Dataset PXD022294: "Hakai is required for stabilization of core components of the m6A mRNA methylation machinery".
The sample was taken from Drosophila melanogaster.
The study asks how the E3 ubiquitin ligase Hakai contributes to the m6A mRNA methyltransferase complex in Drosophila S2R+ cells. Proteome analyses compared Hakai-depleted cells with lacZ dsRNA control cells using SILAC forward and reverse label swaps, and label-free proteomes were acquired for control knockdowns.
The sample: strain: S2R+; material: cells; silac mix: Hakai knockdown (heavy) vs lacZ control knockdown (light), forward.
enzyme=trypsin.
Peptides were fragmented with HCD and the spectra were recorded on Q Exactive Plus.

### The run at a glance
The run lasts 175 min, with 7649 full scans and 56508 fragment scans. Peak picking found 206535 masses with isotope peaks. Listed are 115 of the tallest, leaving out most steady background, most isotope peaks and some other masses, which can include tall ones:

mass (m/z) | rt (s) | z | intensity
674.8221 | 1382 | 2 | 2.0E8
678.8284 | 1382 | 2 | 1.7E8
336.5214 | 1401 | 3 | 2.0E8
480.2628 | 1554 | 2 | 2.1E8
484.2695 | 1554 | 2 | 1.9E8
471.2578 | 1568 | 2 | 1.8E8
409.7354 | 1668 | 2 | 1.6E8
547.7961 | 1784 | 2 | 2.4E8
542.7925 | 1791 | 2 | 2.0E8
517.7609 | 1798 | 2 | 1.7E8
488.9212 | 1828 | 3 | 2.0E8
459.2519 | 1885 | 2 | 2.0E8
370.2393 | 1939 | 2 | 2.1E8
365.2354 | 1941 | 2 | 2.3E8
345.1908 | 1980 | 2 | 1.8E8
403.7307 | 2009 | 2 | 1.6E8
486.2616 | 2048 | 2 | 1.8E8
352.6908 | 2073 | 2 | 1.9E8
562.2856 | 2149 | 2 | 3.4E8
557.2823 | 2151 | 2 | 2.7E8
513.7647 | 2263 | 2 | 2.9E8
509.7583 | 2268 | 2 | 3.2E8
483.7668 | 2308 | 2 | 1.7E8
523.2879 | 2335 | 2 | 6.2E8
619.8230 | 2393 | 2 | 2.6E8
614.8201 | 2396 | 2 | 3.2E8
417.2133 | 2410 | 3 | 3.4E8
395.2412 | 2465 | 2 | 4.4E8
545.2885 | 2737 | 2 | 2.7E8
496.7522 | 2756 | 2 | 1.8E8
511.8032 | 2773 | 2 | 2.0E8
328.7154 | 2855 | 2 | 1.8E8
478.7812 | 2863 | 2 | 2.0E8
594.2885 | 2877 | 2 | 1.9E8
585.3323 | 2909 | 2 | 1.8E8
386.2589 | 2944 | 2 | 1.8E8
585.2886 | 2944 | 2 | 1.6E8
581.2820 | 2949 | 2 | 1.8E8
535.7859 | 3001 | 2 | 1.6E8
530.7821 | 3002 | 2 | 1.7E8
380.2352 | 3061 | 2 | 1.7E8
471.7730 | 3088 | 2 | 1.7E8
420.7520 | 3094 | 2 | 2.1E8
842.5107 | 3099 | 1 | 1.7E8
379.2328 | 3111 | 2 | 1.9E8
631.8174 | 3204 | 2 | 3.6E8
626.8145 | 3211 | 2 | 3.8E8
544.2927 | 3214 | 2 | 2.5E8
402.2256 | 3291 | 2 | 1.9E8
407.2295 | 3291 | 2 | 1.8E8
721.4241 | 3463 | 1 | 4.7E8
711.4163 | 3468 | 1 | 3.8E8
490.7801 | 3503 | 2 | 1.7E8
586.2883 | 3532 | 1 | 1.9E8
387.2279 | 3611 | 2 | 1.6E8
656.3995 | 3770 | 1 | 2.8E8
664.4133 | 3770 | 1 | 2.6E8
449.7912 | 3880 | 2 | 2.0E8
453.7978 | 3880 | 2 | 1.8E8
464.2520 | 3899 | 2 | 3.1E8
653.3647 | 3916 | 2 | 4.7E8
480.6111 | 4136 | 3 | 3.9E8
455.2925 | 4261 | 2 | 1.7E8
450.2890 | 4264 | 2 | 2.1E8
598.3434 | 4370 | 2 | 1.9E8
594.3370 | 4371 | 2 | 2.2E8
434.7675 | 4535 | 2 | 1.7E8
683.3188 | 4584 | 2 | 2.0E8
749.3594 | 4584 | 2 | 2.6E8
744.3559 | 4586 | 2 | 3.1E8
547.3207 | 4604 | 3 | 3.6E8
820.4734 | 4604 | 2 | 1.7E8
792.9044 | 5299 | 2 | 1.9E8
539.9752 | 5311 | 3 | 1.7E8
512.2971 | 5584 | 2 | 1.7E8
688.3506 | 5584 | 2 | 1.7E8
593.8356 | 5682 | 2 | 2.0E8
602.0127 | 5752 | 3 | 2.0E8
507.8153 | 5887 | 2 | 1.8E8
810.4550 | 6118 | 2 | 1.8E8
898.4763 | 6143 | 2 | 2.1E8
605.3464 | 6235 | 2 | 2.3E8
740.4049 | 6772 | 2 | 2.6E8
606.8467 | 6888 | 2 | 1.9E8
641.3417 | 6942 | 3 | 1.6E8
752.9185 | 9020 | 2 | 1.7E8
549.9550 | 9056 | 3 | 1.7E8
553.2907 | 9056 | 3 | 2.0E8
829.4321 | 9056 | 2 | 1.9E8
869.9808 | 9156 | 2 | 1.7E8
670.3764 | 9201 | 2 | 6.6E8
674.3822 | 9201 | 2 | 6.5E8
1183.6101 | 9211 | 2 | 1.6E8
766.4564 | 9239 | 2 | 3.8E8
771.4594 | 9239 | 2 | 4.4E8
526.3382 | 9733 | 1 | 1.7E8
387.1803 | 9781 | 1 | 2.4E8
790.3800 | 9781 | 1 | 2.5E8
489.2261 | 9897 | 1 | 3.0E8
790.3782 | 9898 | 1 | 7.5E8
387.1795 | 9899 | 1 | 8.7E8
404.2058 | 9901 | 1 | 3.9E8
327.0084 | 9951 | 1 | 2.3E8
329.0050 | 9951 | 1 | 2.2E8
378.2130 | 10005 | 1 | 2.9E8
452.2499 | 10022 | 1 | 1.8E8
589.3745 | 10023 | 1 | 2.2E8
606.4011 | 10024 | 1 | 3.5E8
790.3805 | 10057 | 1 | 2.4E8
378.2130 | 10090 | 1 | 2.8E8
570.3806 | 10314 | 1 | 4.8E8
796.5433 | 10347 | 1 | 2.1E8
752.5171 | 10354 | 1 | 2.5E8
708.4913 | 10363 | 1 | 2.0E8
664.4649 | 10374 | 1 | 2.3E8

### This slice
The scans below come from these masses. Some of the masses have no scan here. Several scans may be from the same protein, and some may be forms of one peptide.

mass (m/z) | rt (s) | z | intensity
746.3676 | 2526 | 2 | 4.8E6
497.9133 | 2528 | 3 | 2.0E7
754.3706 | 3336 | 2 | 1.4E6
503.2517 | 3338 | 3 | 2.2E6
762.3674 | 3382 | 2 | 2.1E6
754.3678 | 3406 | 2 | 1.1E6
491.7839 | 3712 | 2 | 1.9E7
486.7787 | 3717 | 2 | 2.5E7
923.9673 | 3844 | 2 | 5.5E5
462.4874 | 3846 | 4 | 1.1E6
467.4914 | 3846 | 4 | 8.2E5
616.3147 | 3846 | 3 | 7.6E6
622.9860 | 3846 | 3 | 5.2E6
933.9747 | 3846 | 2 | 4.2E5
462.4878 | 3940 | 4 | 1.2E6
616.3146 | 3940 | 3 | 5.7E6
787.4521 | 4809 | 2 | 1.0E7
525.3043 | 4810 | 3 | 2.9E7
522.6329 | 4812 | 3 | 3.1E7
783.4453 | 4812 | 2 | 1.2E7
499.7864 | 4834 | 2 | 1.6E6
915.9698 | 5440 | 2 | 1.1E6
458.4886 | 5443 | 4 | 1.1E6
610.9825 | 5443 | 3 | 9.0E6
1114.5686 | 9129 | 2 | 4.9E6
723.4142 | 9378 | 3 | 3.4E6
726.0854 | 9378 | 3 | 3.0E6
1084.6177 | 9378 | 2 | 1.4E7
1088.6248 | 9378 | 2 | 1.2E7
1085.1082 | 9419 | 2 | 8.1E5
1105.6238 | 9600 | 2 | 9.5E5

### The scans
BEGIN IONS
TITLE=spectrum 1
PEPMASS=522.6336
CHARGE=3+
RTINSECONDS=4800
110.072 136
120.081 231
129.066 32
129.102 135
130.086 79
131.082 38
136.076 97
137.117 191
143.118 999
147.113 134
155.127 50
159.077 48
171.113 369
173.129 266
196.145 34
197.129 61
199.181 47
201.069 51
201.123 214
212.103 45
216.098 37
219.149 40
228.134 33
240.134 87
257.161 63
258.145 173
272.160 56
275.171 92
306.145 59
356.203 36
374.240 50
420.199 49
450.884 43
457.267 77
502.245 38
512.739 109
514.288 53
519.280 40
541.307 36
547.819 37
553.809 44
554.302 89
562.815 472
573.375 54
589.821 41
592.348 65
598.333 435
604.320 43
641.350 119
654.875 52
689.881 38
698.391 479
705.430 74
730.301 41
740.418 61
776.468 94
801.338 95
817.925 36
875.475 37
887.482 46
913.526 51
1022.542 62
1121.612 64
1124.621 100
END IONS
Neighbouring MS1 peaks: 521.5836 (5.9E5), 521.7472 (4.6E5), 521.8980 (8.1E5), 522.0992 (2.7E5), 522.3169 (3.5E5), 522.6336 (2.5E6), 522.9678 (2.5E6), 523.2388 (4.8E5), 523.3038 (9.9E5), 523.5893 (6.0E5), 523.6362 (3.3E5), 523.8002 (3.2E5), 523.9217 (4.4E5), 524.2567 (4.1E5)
Putative IDs:
1) AVSIAPNHAIAFVQK | 0.99
Labelled peaks:
* 110.072 = Imm-H
* 120.081 = Imm-F
* 129.102 = y1-H2O
* 130.086 = y1-NH3
* 143.118 = a2
* 147.113 = y1
* 171.113 = b2
* 173.129 = internal-SI-CO
* 201.123 = internal-SI
* 212.103 = internal-PN
* 228.134 = internal-VQ
* 240.134 = b3-H2O
* 257.161 = y2-H2O
* 258.145 = b3
* 272.160 = internal-SIA
* 275.171 = y2
* 374.240 = y3
* 420.199 = internal-APNH
* 457.267 = y8 2+
* 514.288 = y9 2+
* 554.302 = y10-NH3 2+
* 562.815 = y10 2+
* 589.821 = y11-NH3 2+
* 592.348 = y5
* 598.333 = y11 2+
* 604.320 = internal-PNHAIA
* 654.875 = y12 2+
* 689.881 = y13-NH3 2+
* 698.391 = y13 2+
* 705.430 = y6
* 776.468 = y7
* 913.526 = y8
* 1124.621 = y10

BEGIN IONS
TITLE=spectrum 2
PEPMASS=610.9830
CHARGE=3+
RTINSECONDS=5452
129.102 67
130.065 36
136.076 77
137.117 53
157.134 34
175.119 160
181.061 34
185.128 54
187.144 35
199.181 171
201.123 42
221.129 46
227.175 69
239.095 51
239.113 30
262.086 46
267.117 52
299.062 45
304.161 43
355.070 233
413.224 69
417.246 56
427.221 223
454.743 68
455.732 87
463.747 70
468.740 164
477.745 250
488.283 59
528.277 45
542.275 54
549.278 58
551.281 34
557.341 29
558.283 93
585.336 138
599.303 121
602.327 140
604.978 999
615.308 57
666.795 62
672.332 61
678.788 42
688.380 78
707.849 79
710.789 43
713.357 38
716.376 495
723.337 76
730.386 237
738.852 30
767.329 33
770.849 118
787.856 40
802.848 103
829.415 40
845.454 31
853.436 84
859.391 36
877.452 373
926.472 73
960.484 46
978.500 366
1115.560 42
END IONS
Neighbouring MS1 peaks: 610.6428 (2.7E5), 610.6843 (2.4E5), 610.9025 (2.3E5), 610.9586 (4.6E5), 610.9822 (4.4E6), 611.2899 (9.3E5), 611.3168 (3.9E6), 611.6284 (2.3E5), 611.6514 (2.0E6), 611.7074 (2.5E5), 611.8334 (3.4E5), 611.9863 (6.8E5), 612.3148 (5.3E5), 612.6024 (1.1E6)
Putative IDs:
1) RLESVMHTFQNAIER | 0.99
Labelled peaks:
* 157.134 = internal-AI-CO
* 175.119 = y1
* 185.128 = internal-AI
* 239.113 = internal-HT
* 304.161 = y2
* 417.246 = y3
* 427.221 = b7 2+
* 468.740 = b8-H2O 2+
* 477.745 = b8 2+
* 488.283 = y4
* 542.275 = b9-H2O 2+
* 549.278 = y9-H2O 2+
* 551.281 = b9 2+
* 557.341 = a5
* 558.283 = y9 2+
* 585.336 = b5
* 602.327 = y5
* 604.978 = precursor-H2O 3+
* 615.308 = b10 2+
* 672.332 = b11 2+
* 688.380 = a6
* 707.849 = b12 2+
* 713.357 = y6-NH3
* 716.376 = b6
* 730.386 = y6
* 853.436 = b7
* 877.452 = y7
* 960.484 = y8-H2O
* 978.500 = y8
* 1115.560 = y9

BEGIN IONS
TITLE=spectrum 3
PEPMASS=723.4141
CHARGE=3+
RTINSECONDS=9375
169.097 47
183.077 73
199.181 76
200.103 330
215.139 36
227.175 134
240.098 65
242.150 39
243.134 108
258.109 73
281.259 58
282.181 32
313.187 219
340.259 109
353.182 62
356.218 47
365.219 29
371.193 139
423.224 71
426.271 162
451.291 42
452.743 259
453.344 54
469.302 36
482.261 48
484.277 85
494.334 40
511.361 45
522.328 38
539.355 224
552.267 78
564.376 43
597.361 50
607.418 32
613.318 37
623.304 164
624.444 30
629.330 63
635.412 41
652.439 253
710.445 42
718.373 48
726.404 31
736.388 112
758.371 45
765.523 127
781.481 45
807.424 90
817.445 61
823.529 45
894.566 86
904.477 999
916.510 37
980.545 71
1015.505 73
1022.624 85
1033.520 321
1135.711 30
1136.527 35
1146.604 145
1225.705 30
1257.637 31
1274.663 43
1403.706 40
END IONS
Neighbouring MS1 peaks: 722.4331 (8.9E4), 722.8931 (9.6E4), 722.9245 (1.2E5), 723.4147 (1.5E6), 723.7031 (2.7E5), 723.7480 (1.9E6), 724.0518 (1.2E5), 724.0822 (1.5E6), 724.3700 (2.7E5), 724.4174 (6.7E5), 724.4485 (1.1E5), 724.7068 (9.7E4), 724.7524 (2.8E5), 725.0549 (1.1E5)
Putative IDs:
1) AQILLLLEQIEPALAEFEK | 0.99
Labelled peaks:
* 169.097 = internal-PA
* 183.077 = b2-NH3
* 199.181 = internal-IL-CO
* 200.103 = b2
* 215.139 = internal-LE-CO
* 227.175 = internal-IL
* 240.098 = internal-EQ-H2O
* 242.150 = internal-QI
* 243.134 = internal-LE
* 258.109 = internal-EQ
* 282.181 = internal-PAL
* 313.187 = b3
* 340.259 = internal-ILL
* 353.182 = internal-LEQ-H2O
* 356.218 = internal-LLE
* 371.193 = internal-LEQ
* 423.224 = y3
* 426.271 = b4
* 452.743 = y8 2+
* 453.344 = internal-ILLL
* 469.302 = internal-LLLE
* 482.261 = internal-PALAE
* 484.277 = internal-LLEQ
* 511.361 = a5
* 522.328 = b5-NH3
* 539.355 = b5
* 552.267 = y4
* 623.304 = y5
* 624.444 = a6
* 629.330 = internal-PALAEF
* 635.412 = b6-NH3
* 652.439 = b6
* 718.373 = y6-H2O
* 736.388 = y6
* 765.523 = b7
* 807.424 = y7
* 894.566 = b8
* 904.477 = y8
* 1015.505 = y9-H2O
* 1022.624 = b9
* 1033.520 = y9
* 1135.711 = b10
* 1146.604 = y10
* 1257.637 = y11-NH3
* 1274.663 = y11
* 1403.706 = y12

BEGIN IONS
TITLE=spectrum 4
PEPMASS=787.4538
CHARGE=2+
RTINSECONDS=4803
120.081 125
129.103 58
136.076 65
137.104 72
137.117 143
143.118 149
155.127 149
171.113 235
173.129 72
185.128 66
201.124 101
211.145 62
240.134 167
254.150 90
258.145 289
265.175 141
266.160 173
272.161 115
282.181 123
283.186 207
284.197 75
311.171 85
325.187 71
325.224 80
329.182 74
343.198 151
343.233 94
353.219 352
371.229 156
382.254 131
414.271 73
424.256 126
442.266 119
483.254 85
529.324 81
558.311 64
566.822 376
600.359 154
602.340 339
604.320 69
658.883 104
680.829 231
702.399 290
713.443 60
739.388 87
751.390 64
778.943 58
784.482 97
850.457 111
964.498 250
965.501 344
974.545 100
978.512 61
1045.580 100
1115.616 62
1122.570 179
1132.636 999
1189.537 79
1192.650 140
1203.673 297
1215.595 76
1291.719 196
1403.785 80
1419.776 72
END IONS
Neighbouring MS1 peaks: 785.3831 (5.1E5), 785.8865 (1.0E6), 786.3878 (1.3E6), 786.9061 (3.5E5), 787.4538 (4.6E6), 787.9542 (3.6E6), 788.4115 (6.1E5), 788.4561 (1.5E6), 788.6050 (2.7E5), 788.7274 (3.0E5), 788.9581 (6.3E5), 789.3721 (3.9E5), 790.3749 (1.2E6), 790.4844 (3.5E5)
Against scan 1, this peptide measures about 8.01 Da heavier. Shared peaks include scan 1's b2 and b3. Moved by the same mass: scan 1's y1 to 155.127, y2 to 283.186, y3 to 382.254, y5 to 600.359, y6 to 713.443.
Putative IDs:
1) AVSIAPNHAIAFVQK[Label:13C(6)15N(2)] | 0.99
Labelled peaks:
* 120.081 = Imm-F
* 137.117 = y1-H2O
* 143.118 = a2
* 155.127 = y1
* 171.113 = b2
* 173.129 = internal-SI-CO
* 185.128 = internal-IA
* 201.124 = internal-SI
* 240.134 = b3-H2O
* 254.150 = internal-SIA-H2O
* 258.145 = b3
* 265.175 = y2-H2O
* 266.160 = y2-NH3
* 272.161 = internal-SIA
* 282.181 = internal-IAP
* 283.186 = y2
* 343.233 = a4
* 353.219 = b4-H2O
* 371.229 = b4
* 382.254 = y3
* 414.271 = a5
* 424.256 = b5-H2O
* 442.266 = b5
* 529.324 = y4
* 558.311 = y10-NH3 2+
* 566.822 = y10 2+
* 600.359 = y5
* 602.340 = y11 2+
* 604.320 = internal-PNHAIA
* 658.883 = y12 2+
* 702.399 = y13 2+
* 713.443 = y6
* 778.943 = precursor-NH3 2+
* 784.482 = y7
* 974.545 = b10
* 1045.580 = b11
* 1115.616 = y10-NH3
* 1132.636 = y10
* 1192.650 = b12
* 1203.673 = y11
* 1291.719 = b13
* 1403.785 = y13
* 1419.776 = b14

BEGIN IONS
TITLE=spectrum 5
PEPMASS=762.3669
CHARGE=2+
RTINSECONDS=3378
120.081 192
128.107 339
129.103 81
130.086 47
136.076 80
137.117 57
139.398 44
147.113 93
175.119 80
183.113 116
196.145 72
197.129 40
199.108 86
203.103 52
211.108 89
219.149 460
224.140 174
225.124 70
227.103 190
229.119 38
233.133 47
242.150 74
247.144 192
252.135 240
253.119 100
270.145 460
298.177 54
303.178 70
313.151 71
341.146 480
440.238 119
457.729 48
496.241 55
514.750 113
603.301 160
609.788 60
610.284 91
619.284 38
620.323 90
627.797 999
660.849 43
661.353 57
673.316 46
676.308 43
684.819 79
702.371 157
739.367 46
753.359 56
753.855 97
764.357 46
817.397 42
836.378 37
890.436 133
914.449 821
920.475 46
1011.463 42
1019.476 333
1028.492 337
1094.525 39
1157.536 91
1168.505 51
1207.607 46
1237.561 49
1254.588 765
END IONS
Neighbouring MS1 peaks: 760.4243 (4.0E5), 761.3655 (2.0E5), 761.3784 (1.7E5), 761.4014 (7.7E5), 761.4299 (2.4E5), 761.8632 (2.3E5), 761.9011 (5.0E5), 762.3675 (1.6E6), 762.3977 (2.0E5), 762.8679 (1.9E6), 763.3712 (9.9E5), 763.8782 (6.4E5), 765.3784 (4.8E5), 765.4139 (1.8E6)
Putative IDs:
1) [Acetyl]-LNPENPDVYHQR | 0.75
2) anything else | 0.25
Labelled peaks:
* 128.107 = a1
* 136.076 = Imm-Y
* 175.119 = y1
* 199.108 = internal-PE-CO
* 227.103 = internal-PE
* 242.150 = a2
* 252.135 = b2-H2O
* 253.119 = b2-NH3
* 270.145 = b2
* 303.178 = y2
* 341.146 = internal-NPE
* 440.238 = y3
* 457.729 = y7 2+
* 496.241 = b4
* 514.750 = y8 2+
* 603.301 = y4
* 610.284 = b5
* 619.284 = y10-NH3 2+
* 627.797 = y10 2+
* 676.308 = y11-NH3 2+
* 684.819 = y11 2+
* 702.371 = y5
* 753.359 = precursor-H2O 2+
* 753.855 = precursor-NH3 2+
* 817.397 = y6
* 914.449 = y7
* 1011.463 = y8-NH3
* 1028.492 = y8
* 1157.536 = y9
* 1237.561 = y10-NH3
* 1254.588 = y10

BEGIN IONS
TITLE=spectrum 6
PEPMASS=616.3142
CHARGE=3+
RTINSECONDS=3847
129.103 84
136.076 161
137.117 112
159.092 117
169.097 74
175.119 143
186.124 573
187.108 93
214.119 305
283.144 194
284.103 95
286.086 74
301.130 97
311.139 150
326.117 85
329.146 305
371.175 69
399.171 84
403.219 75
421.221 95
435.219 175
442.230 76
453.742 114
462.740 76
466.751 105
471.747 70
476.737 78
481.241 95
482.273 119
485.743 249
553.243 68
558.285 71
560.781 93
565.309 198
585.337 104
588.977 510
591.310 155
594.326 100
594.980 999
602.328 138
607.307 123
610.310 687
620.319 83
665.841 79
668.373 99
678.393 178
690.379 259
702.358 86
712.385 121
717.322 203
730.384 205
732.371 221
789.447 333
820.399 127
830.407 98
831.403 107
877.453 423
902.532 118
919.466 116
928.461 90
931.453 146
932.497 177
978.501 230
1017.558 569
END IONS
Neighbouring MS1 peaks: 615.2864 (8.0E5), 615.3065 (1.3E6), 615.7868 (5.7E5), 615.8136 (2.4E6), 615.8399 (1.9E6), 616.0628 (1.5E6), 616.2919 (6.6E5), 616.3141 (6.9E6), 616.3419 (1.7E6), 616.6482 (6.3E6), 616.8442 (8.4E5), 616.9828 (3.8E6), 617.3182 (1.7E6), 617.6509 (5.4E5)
Against scan 2, the neutral mass is about 15.99 Da heavier. The peaks in common include scan 2's b5, y1, y5, y6, y7, y8 and y9 2+. Moved by the same mass, divided by the ion's charge: scan 2's b6 to 732.371, b7 2+ to 435.219, b8 2+ to 485.743.
Putative IDs:
1) RLESVM[Oxidation]HTFQNAIER | 0.99
Labelled peaks:
* 175.119 = y1
* 435.219 = b7 2+
* 476.737 = b8-H2O 2+
* 481.241 = y8-NH3 2+
* 485.743 = b8 2+
* 558.285 = y9 2+
* 585.337 = b5
* 594.980 = precursor-CH4SO 3+
* 602.328 = y5
* 610.310 = precursor-H2O 3+
* 668.373 = b6-CH4SO
* 730.384 = y6
* 732.371 = b6
* 877.453 = y7
* 978.501 = y8
Probably co-isolated: NVDIVVTATGNK, 2+, precursor 615.84. Ions: b2 214.119, b3 329.146, b4 442.230, y6 591.310, y7 690.379, y8 789.447, y9 902.532, y10 1017.558

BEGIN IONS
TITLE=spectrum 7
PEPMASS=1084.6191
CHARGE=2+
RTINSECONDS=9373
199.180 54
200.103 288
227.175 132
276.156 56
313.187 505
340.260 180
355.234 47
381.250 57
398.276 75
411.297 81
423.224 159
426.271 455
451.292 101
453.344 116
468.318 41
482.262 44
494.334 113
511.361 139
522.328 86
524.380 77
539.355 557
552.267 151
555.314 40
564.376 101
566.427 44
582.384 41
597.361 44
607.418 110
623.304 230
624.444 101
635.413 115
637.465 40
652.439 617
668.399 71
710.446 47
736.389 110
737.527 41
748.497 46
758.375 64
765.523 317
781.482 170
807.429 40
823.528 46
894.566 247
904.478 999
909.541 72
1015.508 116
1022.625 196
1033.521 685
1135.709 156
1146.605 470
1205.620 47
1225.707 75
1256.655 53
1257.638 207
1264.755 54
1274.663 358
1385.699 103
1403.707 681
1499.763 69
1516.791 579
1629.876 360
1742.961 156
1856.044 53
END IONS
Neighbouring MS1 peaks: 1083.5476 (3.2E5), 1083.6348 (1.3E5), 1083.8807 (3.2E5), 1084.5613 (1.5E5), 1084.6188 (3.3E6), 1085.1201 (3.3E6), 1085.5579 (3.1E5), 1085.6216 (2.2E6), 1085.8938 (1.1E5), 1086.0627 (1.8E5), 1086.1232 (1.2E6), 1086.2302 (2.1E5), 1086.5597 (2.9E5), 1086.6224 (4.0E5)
The same neutral mass as scan 3, in a different charge state and at about the same time. Recurring here: that scan's y5, y6, y7, y8, y9, y10, y11 and y12.
Putative IDs:
1) AQILLLLEQIEPALAEFEK | 0.99
Labelled peaks:
* 199.180 = internal-IL-CO
* 200.103 = b2
* 227.175 = internal-IL
* 276.156 = y2
* 313.187 = b3
* 340.260 = internal-ILL
* 355.234 = internal-QIL
* 398.276 = a4
* 423.224 = y3
* 426.271 = b4
* 453.344 = internal-ILLL
* 468.318 = internal-QILL
* 482.262 = internal-PALAE
* 511.361 = a5
* 522.328 = b5-NH3
* 539.355 = b5
* 552.267 = y4
* 623.304 = y5
* 624.444 = a6
* 635.413 = b6-NH3
* 652.439 = b6
* 736.389 = y6
* 737.527 = a7
* 748.497 = b7-NH3
* 765.523 = b7
* 807.429 = y7
* 894.566 = b8
* 904.478 = y8
* 1015.508 = y9-H2O
* 1022.625 = b9
* 1033.521 = y9
* 1135.709 = b10
* 1146.605 = y10
* 1256.655 = y11-H2O
* 1257.638 = y11-NH3
* 1264.755 = b11
* 1274.663 = y11
* 1385.699 = y12-H2O
* 1403.707 = y12
* 1499.763 = y13-NH3
* 1516.791 = y13
* 1629.876 = y14
* 1742.961 = y15
* 1856.044 = y16

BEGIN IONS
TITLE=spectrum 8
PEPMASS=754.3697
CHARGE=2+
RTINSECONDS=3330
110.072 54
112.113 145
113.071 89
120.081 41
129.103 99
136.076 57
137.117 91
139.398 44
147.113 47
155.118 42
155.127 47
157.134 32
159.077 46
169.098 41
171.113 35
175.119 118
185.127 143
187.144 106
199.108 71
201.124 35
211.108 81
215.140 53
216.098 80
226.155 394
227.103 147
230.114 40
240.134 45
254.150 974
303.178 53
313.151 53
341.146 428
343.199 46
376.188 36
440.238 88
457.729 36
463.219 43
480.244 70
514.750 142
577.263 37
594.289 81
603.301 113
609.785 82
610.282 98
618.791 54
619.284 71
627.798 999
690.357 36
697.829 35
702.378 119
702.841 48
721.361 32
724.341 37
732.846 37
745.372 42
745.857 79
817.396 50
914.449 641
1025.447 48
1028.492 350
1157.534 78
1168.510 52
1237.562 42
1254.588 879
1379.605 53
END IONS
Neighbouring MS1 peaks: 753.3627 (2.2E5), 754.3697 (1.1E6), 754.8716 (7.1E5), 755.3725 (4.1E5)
Putative IDs: unknown

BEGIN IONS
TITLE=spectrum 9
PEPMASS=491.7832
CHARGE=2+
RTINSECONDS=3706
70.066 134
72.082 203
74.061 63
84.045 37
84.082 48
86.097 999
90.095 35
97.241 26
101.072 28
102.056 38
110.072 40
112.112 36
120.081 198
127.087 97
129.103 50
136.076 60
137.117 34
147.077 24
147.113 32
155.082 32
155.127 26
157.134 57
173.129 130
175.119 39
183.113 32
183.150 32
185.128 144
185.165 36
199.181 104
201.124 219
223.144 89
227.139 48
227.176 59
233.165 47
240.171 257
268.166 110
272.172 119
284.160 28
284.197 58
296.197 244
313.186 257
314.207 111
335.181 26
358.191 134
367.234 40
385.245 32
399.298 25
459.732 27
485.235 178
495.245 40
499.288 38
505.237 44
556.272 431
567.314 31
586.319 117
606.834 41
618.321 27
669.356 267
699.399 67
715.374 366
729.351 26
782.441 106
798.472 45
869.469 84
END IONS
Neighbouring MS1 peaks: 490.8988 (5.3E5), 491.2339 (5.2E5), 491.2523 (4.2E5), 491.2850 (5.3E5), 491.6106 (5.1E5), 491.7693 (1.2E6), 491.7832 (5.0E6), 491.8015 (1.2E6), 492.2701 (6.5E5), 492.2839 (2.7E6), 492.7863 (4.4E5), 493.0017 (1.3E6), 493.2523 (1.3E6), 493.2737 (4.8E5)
Putative IDs:
1) LSLLAGDQR[Label:13C(6)15N(4)] | 0.99
Labelled peaks:
* 84.045 = Imm-Q-NH3
* 86.097 = Imm-L/I
* 101.072 = Imm-Q
* 173.129 = a2
* 183.113 = b2-H2O
* 185.128 = y1
* 199.181 = internal-LL-CO
* 201.124 = b2
* 227.176 = internal-LL
* 296.197 = b3-H2O
* 313.186 = y2
* 314.207 = b3
* 335.181 = y6 2+
* 385.245 = internal-SLLA
* 485.235 = y4
* 556.272 = y5
* 669.356 = y6
* 782.441 = y7
* 869.469 = y8

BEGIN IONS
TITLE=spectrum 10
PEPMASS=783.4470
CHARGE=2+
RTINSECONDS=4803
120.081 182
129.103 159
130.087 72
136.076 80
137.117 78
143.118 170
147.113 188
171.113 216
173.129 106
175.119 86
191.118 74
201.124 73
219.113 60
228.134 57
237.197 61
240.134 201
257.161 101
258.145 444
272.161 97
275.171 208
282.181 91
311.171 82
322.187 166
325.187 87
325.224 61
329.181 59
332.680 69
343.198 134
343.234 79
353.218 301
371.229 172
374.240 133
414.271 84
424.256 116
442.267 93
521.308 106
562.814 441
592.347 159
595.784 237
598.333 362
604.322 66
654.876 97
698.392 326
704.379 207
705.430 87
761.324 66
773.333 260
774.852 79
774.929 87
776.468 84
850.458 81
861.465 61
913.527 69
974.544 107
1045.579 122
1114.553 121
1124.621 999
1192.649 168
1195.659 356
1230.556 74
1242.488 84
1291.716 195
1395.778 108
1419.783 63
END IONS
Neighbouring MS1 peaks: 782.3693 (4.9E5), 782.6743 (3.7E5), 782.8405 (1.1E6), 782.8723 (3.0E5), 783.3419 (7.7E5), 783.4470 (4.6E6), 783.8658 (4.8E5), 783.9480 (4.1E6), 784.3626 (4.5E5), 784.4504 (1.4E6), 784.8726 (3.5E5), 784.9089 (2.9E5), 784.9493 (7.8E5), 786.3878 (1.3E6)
Same neutral mass as scan 1, in a different charge state and at about the same time. Shared peaks include scan 1's y6, y7, y8, y10, y10 2+, y11 2+, y12 2+ and y13 2+.
Putative IDs:
1) AVSIAPNHAIAFVQK | 0.99
Labelled peaks:
* 120.081 = Imm-F
* 129.103 = y1-H2O
* 130.087 = y1-NH3
* 143.118 = a2
* 147.113 = y1
* 171.113 = b2
* 173.129 = internal-SI-CO
* 191.118 = internal-AF-CO
* 201.124 = internal-SI
* 219.113 = internal-AF
* 228.134 = internal-VQ
* 240.134 = b3-H2O
* 257.161 = y2-H2O
* 258.145 = b3
* 272.161 = internal-SIA
* 275.171 = y2
* 282.181 = internal-IAP
* 322.187 = internal-HAI
* 343.234 = a4
* 353.218 = b4-H2O
* 371.229 = b4
* 374.240 = y3
* 414.271 = a5
* 424.256 = b5-H2O
* 442.267 = b5
* 521.308 = y4
* 562.814 = y10 2+
* 592.347 = y5
* 598.333 = y11 2+
* 604.322 = internal-PNHAIA
* 654.876 = y12 2+
* 698.392 = y13 2+
* 705.430 = y6
* 774.929 = precursor-NH3 2+
* 776.468 = y7
* 861.465 = b9
* 913.527 = y8
* 974.544 = b10
* 1045.579 = b11
* 1124.621 = y10
* 1192.649 = b12
* 1195.659 = y11
* 1291.716 = b13
* 1395.778 = y13
* 1419.783 = b14

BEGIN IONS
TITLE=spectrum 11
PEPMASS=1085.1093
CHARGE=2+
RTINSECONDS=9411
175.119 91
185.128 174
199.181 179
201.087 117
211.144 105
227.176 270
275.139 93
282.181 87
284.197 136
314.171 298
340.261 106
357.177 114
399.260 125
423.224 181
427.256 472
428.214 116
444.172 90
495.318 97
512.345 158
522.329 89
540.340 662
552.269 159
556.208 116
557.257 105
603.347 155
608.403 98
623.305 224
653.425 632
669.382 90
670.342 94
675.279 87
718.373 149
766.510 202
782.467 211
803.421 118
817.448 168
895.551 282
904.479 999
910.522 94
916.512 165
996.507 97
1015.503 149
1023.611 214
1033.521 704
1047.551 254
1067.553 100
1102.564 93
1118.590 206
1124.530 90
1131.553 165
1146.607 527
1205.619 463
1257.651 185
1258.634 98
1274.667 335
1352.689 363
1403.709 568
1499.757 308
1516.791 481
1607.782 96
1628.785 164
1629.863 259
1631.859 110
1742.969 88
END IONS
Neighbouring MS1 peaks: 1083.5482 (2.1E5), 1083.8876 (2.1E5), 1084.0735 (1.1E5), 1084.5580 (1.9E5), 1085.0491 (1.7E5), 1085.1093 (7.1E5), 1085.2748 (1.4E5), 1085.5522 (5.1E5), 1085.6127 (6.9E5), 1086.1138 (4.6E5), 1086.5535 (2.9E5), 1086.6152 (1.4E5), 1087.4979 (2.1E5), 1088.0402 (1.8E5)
Against scan 7, the neutral mass is about 0.98 Da heavier. The peaks in common include scan 7's y8, y9, y10, y11, y12, y13, y14 and y15. Moved by the same mass: that scan's b2 to 201.087, b3 to 314.171, b4 to 427.256, b5 to 540.340, b6 to 653.425.
Putative IDs:
1) AQ[Deamidated]ILLLLEQIEPALAEFEK | 0.98
Labelled peaks:
* 185.128 = internal-AL
* 199.181 = internal-IL-CO
* 201.087 = b2
* 227.176 = internal-IL
* 282.181 = internal-PAL
* 314.171 = b3
* 340.261 = internal-ILL
* 399.260 = a4
* 423.224 = y3
* 427.256 = b4
* 512.345 = a5
* 522.329 = b5-H2O
* 540.340 = b5
* 552.269 = y4
* 623.305 = y5
* 653.425 = b6
* 718.373 = y6-H2O
* 766.510 = b7
* 895.551 = b8
* 904.479 = y8
* 1015.503 = y9-H2O
* 1023.611 = b9
* 1033.521 = y9
* 1146.607 = y10
* 1274.667 = y11
* 1403.709 = y12
* 1499.757 = y13-NH3
* 1516.791 = y13
* 1629.863 = y14
* 1742.969 = y15

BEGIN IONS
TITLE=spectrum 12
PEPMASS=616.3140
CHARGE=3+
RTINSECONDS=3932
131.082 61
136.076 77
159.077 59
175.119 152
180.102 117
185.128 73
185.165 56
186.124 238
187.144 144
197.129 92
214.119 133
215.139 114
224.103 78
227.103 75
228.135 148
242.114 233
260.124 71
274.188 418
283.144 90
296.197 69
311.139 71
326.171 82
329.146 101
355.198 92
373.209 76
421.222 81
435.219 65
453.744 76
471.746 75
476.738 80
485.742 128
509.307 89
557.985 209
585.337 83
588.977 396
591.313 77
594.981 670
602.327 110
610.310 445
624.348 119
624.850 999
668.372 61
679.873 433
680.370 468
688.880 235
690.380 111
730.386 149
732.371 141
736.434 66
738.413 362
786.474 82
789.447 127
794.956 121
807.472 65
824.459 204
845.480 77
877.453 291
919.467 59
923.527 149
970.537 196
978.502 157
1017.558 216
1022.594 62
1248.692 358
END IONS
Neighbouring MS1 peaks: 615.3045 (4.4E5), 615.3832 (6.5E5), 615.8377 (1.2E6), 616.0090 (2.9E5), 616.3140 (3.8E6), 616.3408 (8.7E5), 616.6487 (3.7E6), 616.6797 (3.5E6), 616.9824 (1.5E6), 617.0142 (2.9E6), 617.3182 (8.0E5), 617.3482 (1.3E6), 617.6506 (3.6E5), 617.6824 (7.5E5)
Same precursor as scan 6. Recurring here: scan 6's b6, b7 2+, b8 2+, y1, y5, y6, y7 and y8.
Putative IDs:
1) RLESVM[Oxidation]HTFQNAIER | 0.99
Labelled peaks:
* 175.119 = y1
* 435.219 = b7 2+
* 476.738 = b8-H2O 2+
* 485.742 = b8 2+
* 585.337 = b5
* 594.981 = precursor-CH4SO 3+
* 602.327 = y5
* 610.310 = precursor-H2O 3+
* 668.372 = b6-CH4SO
* 730.386 = y6
* 732.371 = b6
* 877.453 = y7
* 978.502 = y8

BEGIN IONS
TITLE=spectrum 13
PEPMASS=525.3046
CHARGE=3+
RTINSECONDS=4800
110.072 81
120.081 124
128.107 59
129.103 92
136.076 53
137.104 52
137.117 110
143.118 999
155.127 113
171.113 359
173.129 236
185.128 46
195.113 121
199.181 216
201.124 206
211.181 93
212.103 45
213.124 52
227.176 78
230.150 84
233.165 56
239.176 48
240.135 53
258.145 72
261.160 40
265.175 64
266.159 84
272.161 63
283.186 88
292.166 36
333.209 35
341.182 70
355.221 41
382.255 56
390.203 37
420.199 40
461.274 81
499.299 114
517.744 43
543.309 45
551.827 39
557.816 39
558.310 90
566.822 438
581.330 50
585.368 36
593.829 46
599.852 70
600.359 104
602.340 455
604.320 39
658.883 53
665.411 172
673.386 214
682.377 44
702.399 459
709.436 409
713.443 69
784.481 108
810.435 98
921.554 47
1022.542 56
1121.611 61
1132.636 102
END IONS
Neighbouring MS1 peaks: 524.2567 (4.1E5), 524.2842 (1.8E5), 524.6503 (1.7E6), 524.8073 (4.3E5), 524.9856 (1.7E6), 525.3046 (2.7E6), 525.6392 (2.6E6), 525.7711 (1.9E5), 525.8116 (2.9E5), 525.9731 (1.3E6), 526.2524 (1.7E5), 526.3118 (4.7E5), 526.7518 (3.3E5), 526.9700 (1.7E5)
The same neutral mass as scan 4, in a different charge state and at about the same time. The peaks in common include that scan's y5, y6, y7, y10, y10 2+, y11 2+, y12 2+ and y13 2+.
Putative IDs:
1) AVSIAPNHAIAFVQK[Label:13C(6)15N(2)] | 0.99
Labelled peaks:
* 110.072 = Imm-H
* 120.081 = Imm-F
* 137.117 = y1-H2O
* 143.118 = a2
* 155.127 = y1
* 171.113 = b2
* 173.129 = internal-SI-CO
* 185.128 = internal-IA
* 201.124 = internal-SI
* 212.103 = internal-PN
* 230.150 = a3
* 240.135 = b3-H2O
* 258.145 = b3
* 265.175 = y2-H2O
* 266.159 = y2-NH3
* 272.161 = internal-SIA
* 283.186 = y2
* 382.255 = y3
* 420.199 = internal-APNH
* 461.274 = y8 2+
* 558.310 = y10-NH3 2+
* 566.822 = y10 2+
* 593.829 = y11-NH3 2+
* 600.359 = y5
* 602.340 = y11 2+
* 604.320 = internal-PNHAIA
* 658.883 = y12 2+
* 702.399 = y13 2+
* 713.443 = y6
* 784.481 = y7
* 1132.636 = y10

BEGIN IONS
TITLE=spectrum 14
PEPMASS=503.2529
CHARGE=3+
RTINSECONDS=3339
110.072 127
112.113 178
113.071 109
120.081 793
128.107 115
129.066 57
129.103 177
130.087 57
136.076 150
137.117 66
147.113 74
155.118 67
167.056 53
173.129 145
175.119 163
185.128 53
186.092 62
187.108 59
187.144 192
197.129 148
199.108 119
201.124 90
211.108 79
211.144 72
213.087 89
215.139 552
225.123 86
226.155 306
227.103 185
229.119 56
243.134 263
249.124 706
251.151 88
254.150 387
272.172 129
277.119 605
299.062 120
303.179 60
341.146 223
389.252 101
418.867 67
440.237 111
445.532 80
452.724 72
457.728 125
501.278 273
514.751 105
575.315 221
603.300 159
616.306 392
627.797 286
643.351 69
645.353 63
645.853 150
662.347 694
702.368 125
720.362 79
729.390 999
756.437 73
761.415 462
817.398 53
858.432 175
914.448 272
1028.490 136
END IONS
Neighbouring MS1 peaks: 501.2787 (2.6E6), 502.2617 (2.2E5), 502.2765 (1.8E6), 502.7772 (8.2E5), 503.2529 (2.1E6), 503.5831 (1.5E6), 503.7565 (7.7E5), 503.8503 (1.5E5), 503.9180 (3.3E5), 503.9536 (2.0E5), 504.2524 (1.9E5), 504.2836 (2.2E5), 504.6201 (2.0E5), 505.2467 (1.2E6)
Putative IDs:
1) [Delta:H(2)C(2)]-LNPENPDVYHQR | 0.80
2) anything else | 0.20
Labelled peaks:
* 110.072 = Imm-H
* 112.113 = a1
* 136.076 = Imm-Y
* 175.119 = y1
* 226.155 = a2
* 254.150 = b2
* 303.179 = y2
* 341.146 = internal-NPE
* 418.867 = y10 3+
* 440.237 = y3
* 457.728 = y7 2+
* 514.751 = y8 2+
* 603.300 = y4
* 627.797 = y10 2+
* 702.368 = y5
* 817.398 = y6
* 914.448 = y7
* 1028.490 = y8

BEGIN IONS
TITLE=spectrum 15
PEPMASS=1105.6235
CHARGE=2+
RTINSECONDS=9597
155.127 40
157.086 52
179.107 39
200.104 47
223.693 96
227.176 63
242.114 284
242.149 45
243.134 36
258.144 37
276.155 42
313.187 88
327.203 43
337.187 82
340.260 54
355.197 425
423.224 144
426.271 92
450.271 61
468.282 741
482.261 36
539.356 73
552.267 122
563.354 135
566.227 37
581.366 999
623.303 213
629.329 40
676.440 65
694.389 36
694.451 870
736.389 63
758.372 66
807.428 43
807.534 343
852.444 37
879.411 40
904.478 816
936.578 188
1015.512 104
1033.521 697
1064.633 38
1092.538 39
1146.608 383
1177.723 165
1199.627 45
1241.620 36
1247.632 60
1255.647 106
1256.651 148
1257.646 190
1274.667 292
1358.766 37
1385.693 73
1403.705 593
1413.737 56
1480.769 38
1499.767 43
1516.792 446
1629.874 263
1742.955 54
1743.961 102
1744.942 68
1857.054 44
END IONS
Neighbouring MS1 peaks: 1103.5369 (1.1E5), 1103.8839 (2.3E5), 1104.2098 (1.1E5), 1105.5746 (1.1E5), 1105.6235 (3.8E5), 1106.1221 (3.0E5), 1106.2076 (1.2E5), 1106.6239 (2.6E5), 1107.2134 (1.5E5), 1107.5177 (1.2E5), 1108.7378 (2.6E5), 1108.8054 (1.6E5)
Relative to scan 7, this peptide measures about 42.01 Da heavier. Recurring here: that scan's y8, y9, y10, y11, y12, y13, y14 and y15. Shifted by that mass: that scan's b2 to 242.114, b3 to 355.197, b4 to 468.282, b5 to 581.366, b6 to 694.451.
Putative IDs:
1) [Acetyl]-AQILLLLEQIEPALAEFEK | 0.85
2) anything else | 0.15
Labelled peaks:
* 227.176 = internal-IL
* 242.114 = b2
* 242.149 = internal-QI
* 243.134 = internal-LE
* 258.144 = y2-H2O
* 276.155 = y2
* 327.203 = a3
* 337.187 = b3-H2O
* 340.260 = internal-ILL
* 355.197 = b3
* 423.224 = y3
* 450.271 = b4-H2O
* 468.282 = b4
* 482.261 = internal-PALAE
* 552.267 = y4
* 563.354 = b5-H2O
* 581.366 = b5
* 623.303 = y5
* 629.329 = internal-PALAEF
* 676.440 = b6-H2O
* 694.451 = b6
* 736.389 = y6
* 807.428 = y7
* 807.534 = b7
* 904.478 = y8
* 936.578 = b8
* 1015.512 = y9-H2O
* 1033.521 = y9
* 1064.633 = b9
* 1146.608 = y10
* 1177.723 = b10
* 1256.651 = y11-H2O
* 1257.646 = y11-NH3
* 1274.667 = y11
* 1385.693 = y12-H2O
* 1403.705 = y12
* 1499.767 = y13-NH3
* 1516.792 = y13
* 1629.874 = y14
* 1742.955 = y15
* 1743.961 = y15 isotope

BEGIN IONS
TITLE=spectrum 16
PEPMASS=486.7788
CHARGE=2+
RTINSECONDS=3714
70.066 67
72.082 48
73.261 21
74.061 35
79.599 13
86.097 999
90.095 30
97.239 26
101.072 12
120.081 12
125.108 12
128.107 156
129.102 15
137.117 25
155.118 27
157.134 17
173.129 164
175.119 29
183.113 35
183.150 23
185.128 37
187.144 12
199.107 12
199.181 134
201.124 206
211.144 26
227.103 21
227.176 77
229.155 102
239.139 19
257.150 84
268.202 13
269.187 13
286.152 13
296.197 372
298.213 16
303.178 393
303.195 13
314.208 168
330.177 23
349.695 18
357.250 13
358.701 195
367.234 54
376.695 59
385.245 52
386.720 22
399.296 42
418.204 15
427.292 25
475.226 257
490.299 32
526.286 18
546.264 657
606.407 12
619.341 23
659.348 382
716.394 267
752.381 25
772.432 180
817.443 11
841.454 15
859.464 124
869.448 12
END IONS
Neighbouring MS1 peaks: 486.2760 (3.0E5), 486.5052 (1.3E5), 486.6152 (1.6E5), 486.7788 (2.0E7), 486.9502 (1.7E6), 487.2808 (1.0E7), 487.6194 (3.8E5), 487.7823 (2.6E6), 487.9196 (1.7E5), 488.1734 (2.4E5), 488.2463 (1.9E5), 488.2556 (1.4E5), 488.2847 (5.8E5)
Relative to scan 9, the neutral mass is about 10.01 Da lighter. Recurring here: scan 9's b2 and b3. Shifted by that mass: scan 9's y1 to 175.119, y2 to 303.178, y4 to 475.226, y5 to 546.264, y6 to 659.348.
Putative IDs:
1) LSLLAGDQR | 0.99
Labelled peaks:
* 86.097 = Imm-L/I
* 101.072 = Imm-Q
* 157.134 = internal-LA-CO
* 173.129 = a2
* 175.119 = y1
* 183.113 = b2-H2O
* 185.128 = internal-LA
* 199.181 = internal-LL-CO
* 201.124 = b2
* 227.176 = internal-LL
* 286.152 = y2-NH3
* 296.197 = b3-H2O
* 298.213 = internal-LLA
* 303.178 = y2
* 314.208 = b3
* 330.177 = y6 2+
* 385.245 = internal-SLLA
* 386.720 = y7 2+
* 399.296 = a4
* 418.204 = y3
* 427.292 = b4
* 475.226 = y4
* 546.264 = y5
* 659.348 = y6
* 772.432 = y7
* 841.454 = y8-H2O
* 859.464 = y8

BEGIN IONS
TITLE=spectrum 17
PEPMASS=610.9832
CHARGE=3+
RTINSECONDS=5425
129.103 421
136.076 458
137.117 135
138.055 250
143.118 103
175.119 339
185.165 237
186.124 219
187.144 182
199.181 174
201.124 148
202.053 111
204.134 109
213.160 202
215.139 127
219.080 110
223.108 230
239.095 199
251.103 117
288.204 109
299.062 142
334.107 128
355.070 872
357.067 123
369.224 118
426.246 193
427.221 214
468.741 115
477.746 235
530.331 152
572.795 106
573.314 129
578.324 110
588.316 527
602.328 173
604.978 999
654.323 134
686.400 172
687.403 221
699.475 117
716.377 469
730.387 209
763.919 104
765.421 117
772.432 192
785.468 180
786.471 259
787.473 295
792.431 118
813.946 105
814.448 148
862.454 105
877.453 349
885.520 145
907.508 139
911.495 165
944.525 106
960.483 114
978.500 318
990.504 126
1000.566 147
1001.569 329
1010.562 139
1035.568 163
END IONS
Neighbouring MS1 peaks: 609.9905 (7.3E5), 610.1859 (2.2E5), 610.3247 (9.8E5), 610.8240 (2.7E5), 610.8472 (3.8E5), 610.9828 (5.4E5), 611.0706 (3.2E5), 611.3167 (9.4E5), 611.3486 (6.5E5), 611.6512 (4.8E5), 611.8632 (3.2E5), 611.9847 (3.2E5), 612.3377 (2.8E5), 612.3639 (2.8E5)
Same precursor as scan 2 and at about the same time. Recurring here: that scan's b6, b7 2+, b8 2+, y1, y5, y6, y7 and y8.
Putative IDs:
1) RLESVMHTFQNAIER | 0.90
Labelled peaks:
* 175.119 = y1
* 427.221 = b7 2+
* 468.741 = b8-H2O 2+
* 477.746 = b8 2+
* 602.328 = y5
* 604.978 = precursor-H2O 3+
* 716.377 = b6
* 730.387 = y6
* 877.453 = y7
* 960.483 = y8-H2O
* 978.500 = y8

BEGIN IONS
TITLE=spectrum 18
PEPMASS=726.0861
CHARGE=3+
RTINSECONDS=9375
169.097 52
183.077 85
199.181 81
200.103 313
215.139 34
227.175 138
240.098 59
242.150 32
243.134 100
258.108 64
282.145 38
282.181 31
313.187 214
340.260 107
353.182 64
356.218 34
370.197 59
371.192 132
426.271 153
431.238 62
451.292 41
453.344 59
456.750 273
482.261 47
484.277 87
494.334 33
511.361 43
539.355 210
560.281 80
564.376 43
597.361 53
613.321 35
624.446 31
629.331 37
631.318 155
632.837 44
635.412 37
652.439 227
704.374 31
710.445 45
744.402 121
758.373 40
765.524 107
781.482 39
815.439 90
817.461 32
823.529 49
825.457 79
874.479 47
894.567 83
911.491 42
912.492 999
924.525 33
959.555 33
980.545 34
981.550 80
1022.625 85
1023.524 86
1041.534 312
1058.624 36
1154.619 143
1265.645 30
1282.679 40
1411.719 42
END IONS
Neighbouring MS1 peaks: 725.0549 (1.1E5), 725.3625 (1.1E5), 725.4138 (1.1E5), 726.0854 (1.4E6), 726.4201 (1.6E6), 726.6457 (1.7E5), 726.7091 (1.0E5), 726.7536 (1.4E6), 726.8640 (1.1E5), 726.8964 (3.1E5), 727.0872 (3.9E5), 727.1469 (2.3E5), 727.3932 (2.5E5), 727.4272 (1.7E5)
Against scan 7, this peptide measures about 8.01 Da heavier. Recurring here: that scan's b2, b3, b4, b5, b6, b7, b8 and b9. Moved by the same mass: that scan's y3 to 431.238, y4 to 560.281, y5 to 631.318, y6 to 744.402, y7 to 815.439.
Putative IDs:
1) AQILLLLEQIEPALAEFEK[Label:13C(6)15N(2)] | 0.99
Labelled peaks:
* 169.097 = internal-PA
* 183.077 = b2-NH3
* 199.181 = internal-IL-CO
* 200.103 = b2
* 215.139 = internal-LE-CO
* 227.175 = internal-IL
* 240.098 = internal-EQ-H2O
* 242.150 = internal-QI
* 243.134 = internal-LE
* 258.108 = internal-EQ
* 282.181 = internal-PAL
* 313.187 = b3
* 340.260 = internal-ILL
* 353.182 = internal-LEQ-H2O
* 356.218 = internal-LLE
* 371.192 = internal-LEQ
* 426.271 = b4
* 431.238 = y3
* 453.344 = internal-ILLL
* 456.750 = y8 2+
* 482.261 = internal-PALAE
* 484.277 = internal-LLEQ
* 511.361 = a5
* 539.355 = b5
* 560.281 = y4
* 624.446 = a6
* 629.331 = internal-PALAEF
* 631.318 = y5
* 632.837 = y11-H2O 2+
* 635.412 = b6-NH3
* 652.439 = b6
* 744.402 = y6
* 765.524 = b7
* 815.439 = y7
* 894.567 = b8
* 912.492 = y8
* 1022.625 = b9
* 1023.524 = y9-H2O
* 1041.534 = y9
* 1154.619 = y10
* 1265.645 = y11-NH3
* 1282.679 = y11
* 1411.719 = y12

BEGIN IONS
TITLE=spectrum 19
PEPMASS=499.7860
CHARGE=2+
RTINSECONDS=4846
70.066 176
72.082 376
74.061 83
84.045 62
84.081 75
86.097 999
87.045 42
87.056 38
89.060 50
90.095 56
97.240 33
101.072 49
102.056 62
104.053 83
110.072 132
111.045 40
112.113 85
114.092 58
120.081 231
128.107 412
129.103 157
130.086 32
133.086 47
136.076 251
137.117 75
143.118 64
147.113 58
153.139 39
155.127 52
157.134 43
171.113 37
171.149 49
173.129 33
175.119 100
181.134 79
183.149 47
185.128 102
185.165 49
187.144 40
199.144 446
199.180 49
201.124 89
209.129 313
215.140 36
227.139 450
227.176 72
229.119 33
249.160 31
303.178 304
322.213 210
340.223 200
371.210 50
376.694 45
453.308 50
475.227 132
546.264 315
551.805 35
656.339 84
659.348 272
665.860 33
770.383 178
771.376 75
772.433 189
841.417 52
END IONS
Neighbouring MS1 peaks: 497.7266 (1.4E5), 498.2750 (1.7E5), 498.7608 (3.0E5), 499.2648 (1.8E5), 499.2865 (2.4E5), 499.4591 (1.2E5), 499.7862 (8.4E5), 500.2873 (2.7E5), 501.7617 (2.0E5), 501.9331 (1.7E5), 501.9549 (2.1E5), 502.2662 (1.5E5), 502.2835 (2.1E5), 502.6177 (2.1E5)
Against scan 16, this peptide measures about 26.01 Da heavier. The peaks in common include scan 16's y1, y2, y4, y5, y6 and y7. Shifted by that mass: that scan's b2 to 227.139, b3 to 340.223, b4 to 453.308.
Putative IDs:
1) [Delta:H(2)C(2)]-LSLLAGDQR | 0.85
2) anything else | 0.15
Labelled peaks:
* 84.045 = Imm-Q-NH3
* 86.097 = Imm-L/I
* 101.072 = Imm-Q
* 112.113 = a1
* 157.134 = internal-LA-CO
* 173.129 = internal-SL-CO
* 175.119 = y1
* 185.128 = internal-LA
* 199.144 = a2
* 199.180 = internal-LL-CO
* 201.124 = internal-SL
* 209.129 = b2-H2O
* 227.139 = b2
* 227.176 = internal-LL
* 303.178 = y2
* 322.213 = b3-H2O
* 340.223 = b3
* 453.308 = b4
* 475.227 = y4
* 546.264 = y5
* 659.348 = y6
* 772.433 = y7

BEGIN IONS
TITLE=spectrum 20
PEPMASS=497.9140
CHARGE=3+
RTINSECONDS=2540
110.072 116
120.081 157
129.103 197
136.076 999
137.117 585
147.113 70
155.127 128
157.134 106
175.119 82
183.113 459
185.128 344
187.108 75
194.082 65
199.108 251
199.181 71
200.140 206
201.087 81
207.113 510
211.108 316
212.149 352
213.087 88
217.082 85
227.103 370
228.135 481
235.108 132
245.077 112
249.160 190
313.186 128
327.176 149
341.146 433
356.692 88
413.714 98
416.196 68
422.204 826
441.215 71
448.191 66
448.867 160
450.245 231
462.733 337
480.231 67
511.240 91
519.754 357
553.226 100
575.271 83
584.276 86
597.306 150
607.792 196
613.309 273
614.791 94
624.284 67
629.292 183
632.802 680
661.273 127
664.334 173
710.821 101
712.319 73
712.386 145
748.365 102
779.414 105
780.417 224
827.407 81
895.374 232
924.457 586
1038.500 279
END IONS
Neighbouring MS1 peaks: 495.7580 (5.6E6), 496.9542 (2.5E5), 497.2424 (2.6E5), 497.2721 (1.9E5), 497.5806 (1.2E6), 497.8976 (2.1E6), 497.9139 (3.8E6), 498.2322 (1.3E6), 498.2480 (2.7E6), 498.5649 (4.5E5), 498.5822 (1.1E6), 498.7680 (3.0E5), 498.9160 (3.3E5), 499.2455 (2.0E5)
Putative IDs:
1) LNPENPDVYHQR[Label:13C(6)15N(4)] | 0.99
Labelled peaks:
* 110.072 = Imm-H
* 136.076 = Imm-Y
* 185.128 = y1
* 199.108 = internal-PE-CO
* 200.140 = a2
* 211.108 = b2-NH3
* 213.087 = internal-PD
* 227.103 = internal-PE
* 228.135 = b2
* 313.186 = y2
* 341.146 = internal-NPE
* 356.692 = y5 2+
* 422.204 = y10 3+
* 450.245 = y3
* 462.733 = y7 2+
* 511.240 = y8-NH3 2+
* 519.754 = y8 2+
* 553.226 = internal-PENPD
* 575.271 = y9-H2O 2+
* 584.276 = y9 2+
* 613.309 = y4
* 624.284 = y10-NH3 2+
* 632.802 = y10 2+
* 827.407 = y6
* 924.457 = y7
* 1038.500 = y8

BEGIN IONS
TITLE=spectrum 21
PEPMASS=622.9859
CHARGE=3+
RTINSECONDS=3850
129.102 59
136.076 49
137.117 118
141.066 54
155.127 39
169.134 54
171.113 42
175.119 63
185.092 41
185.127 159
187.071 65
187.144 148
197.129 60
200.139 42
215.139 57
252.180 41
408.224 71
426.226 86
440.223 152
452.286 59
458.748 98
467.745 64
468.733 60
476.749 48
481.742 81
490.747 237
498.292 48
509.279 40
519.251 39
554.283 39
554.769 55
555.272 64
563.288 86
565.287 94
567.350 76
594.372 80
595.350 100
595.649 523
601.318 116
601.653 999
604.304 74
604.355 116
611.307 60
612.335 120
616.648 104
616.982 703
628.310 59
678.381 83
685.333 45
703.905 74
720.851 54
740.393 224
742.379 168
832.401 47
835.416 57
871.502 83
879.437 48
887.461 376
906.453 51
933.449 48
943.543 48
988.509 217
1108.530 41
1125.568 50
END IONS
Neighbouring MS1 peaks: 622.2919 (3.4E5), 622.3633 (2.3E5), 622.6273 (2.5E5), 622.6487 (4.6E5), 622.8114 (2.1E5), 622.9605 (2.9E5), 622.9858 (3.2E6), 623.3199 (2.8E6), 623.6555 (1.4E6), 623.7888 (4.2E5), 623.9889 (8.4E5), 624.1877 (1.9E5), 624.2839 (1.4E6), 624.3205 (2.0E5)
Putative IDs:
1) R[Label:13C(6)15N(4)]LESVM[Oxidation]HTFQNAIER[Label:13C(6)15N(4)] | 0.99
Labelled peaks:
* 185.127 = y1
* 440.223 = b7 2+
* 481.742 = b8-H2O 2+
* 490.747 = b8 2+
* 498.292 = y4
* 554.283 = y9-H2O 2+
* 554.769 = y9-NH3 2+
* 555.272 = b9-H2O 2+
* 563.288 = y9 2+
* 567.350 = a5
* 595.350 = b5
* 601.653 = precursor-CH4SO 3+
* 612.335 = y5
* 616.982 = precursor-H2O 3+
* 628.310 = b10 2+
* 678.381 = b6-CH4SO
* 685.333 = b11 2+
* 720.851 = b12 2+
* 740.393 = y6
* 742.379 = b6
* 879.437 = b7
* 887.461 = y7
* 988.509 = y8
* 1125.568 = y9

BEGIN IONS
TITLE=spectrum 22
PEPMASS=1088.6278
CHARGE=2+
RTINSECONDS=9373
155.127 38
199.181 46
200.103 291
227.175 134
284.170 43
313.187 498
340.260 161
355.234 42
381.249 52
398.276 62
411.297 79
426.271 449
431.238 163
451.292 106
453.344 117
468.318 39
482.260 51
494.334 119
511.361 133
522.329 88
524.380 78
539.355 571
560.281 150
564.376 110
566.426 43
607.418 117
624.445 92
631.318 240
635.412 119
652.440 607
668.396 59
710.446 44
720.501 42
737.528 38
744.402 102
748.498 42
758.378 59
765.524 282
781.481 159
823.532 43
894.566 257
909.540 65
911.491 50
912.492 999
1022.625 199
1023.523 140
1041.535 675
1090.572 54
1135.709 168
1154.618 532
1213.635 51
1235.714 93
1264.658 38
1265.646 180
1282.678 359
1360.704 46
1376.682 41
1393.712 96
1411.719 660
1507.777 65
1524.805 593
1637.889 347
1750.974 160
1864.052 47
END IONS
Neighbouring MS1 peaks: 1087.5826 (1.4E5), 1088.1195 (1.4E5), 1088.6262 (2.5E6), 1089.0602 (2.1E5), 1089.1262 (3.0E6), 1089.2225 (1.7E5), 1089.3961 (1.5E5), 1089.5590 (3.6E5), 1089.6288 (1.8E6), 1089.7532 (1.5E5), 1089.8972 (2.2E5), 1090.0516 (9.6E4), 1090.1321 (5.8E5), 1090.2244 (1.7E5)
The same neutral mass as scan 18, at another charge and at about the same time. The peaks in common include scan 18's y4, y5, y6, y8, y9, y10, y11 and y12.
Putative IDs:
1) AQILLLLEQIEPALAEFEK[Label:13C(6)15N(2)] | 0.99
Labelled peaks:
* 155.127 = y1
* 199.181 = internal-IL-CO
* 200.103 = b2
* 227.175 = internal-IL
* 284.170 = y2
* 313.187 = b3
* 340.260 = internal-ILL
* 355.234 = internal-QIL
* 398.276 = a4
* 426.271 = b4
* 431.238 = y3
* 453.344 = internal-ILLL
* 468.318 = internal-QILL
* 482.260 = internal-PALAE
* 511.361 = a5
* 522.329 = b5-NH3
* 539.355 = b5
* 560.281 = y4
* 624.445 = a6
* 631.318 = y5
* 635.412 = b6-NH3
* 652.440 = b6
* 737.528 = a7
* 744.402 = y6
* 748.498 = b7-NH3
* 765.524 = b7
* 894.566 = b8
* 912.492 = y8
* 1022.625 = b9
* 1023.523 = y9-H2O
* 1041.535 = y9
* 1135.709 = b10
* 1154.618 = y10
* 1264.658 = y11-H2O
* 1265.646 = y11-NH3
* 1282.678 = y11
* 1393.712 = y12-H2O
* 1411.719 = y12
* 1507.777 = y13-NH3
* 1524.805 = y13
* 1637.889 = y14
* 1750.974 = y15
* 1864.052 = y16

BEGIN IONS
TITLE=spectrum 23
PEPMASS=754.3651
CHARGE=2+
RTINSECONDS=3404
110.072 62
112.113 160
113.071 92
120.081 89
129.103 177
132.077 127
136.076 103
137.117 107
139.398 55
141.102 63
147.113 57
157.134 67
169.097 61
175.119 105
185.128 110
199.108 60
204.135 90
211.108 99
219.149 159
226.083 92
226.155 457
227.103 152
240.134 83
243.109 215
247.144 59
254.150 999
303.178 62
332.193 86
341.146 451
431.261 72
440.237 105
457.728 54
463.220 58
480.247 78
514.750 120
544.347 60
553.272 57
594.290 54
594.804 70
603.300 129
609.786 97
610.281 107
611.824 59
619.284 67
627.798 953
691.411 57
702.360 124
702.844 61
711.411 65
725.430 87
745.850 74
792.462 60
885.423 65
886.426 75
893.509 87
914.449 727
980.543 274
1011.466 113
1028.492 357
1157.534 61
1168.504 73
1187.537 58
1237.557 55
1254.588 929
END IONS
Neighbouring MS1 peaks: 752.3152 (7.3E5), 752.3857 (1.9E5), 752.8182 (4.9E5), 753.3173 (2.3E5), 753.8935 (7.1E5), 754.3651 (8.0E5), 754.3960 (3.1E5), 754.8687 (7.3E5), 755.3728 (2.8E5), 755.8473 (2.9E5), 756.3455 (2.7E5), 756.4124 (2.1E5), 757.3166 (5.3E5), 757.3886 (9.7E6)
Putative IDs:
1) [Delta:H(2)C(2)]-LNPENPDVYHQR | 0.80
2) anything else | 0.20
Labelled peaks:
* 110.072 = Imm-H
* 112.113 = a1
* 136.076 = Imm-Y
* 175.119 = y1
* 199.108 = internal-PE-CO
* 226.155 = a2
* 227.103 = internal-PE
* 254.150 = b2
* 303.178 = y2
* 341.146 = internal-NPE
* 440.237 = y3
* 457.728 = y7 2+
* 463.220 = b4-NH3
* 480.247 = b4
* 514.750 = y8 2+
* 594.290 = b5
* 603.300 = y4
* 619.284 = y10-NH3 2+
* 627.798 = y10 2+
* 745.850 = precursor-NH3 2+
* 914.449 = y7
* 1011.466 = y8-NH3
* 1028.492 = y8
* 1157.534 = y9
* 1237.557 = y10-NH3
* 1254.588 = y10

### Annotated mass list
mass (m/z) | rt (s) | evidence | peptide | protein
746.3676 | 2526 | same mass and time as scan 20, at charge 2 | LNPENPDVYHQR[Label:13C(6)15N(4)] | Tom70
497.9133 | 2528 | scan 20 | LNPENPDVYHQR[Label:13C(6)15N(4)] | Tom70
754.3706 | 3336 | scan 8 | unknown | -
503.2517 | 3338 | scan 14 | [Delta:H(2)C(2)]-LNPENPDVYHQR (uncertain) | Tom70, if the peptide is right
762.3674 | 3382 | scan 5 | [Acetyl]-LNPENPDVYHQR (uncertain) | Tom70, if the peptide is right
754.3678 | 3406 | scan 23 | [Delta:H(2)C(2)]-LNPENPDVYHQR (uncertain) | Tom70, if the peptide is right
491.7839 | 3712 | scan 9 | LSLLAGDQR[Label:13C(6)15N(4)] | Tom70
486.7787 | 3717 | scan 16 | LSLLAGDQR | Tom70
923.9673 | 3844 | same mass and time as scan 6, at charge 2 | RLESVM[Oxidation]HTFQNAIER | Tom70
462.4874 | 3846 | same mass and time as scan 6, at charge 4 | RLESVM[Oxidation]HTFQNAIER | Tom70
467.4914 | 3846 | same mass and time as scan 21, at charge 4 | R[Label:13C(6)15N(4)]LESVM[Oxidation]HTFQNAIER[Label:13C(6)15N(4)] | Tom70
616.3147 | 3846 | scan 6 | RLESVM[Oxidation]HTFQNAIER | Tom70
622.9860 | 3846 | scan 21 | R[Label:13C(6)15N(4)]LESVM[Oxidation]HTFQNAIER[Label:13C(6)15N(4)] | Tom70
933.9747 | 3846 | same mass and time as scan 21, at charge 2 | R[Label:13C(6)15N(4)]LESVM[Oxidation]HTFQNAIER[Label:13C(6)15N(4)] | Tom70
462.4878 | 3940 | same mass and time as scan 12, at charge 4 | RLESVM[Oxidation]HTFQNAIER | Tom70
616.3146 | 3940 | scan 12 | RLESVM[Oxidation]HTFQNAIER | Tom70
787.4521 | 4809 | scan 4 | AVSIAPNHAIAFVQK[Label:13C(6)15N(2)] | Tom70
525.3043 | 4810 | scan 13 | AVSIAPNHAIAFVQK[Label:13C(6)15N(2)] | Tom70
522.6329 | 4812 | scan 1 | AVSIAPNHAIAFVQK | Tom70
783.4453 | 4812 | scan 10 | AVSIAPNHAIAFVQK | Tom70
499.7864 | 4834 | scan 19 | [Delta:H(2)C(2)]-LSLLAGDQR | Tom70
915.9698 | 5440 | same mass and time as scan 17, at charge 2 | RLESVMHTFQNAIER | Tom70
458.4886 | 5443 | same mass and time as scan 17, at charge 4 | RLESVMHTFQNAIER | Tom70
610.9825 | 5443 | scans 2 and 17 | RLESVMHTFQNAIER | Tom70
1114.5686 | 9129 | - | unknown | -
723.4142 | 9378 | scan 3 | AQILLLLEQIEPALAEFEK | Tom70
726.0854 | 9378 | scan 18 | AQILLLLEQIEPALAEFEK[Label:13C(6)15N(2)] | Tom70
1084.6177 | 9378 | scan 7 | AQILLLLEQIEPALAEFEK | Tom70
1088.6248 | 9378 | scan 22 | AQILLLLEQIEPALAEFEK[Label:13C(6)15N(2)] | Tom70
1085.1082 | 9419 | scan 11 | AQ[Deamidated]ILLLLEQIEPALAEFEK | Tom70
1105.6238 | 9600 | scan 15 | [Acetyl]-AQILLLLEQIEPALAEFEK | Tom70

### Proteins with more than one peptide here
- Scans 1, 2, 3, 4, 6, 7, 9, 10, 11, 12, 13, 15, 16, 17, 18, 19, 20, 21 and 22: 5 peptides of RE66761p (Tom70, Q8MT29). These scans cover residues 363-408 and 415-438 of its 589 residues. Scans 5, 14 and 23 may belong here too.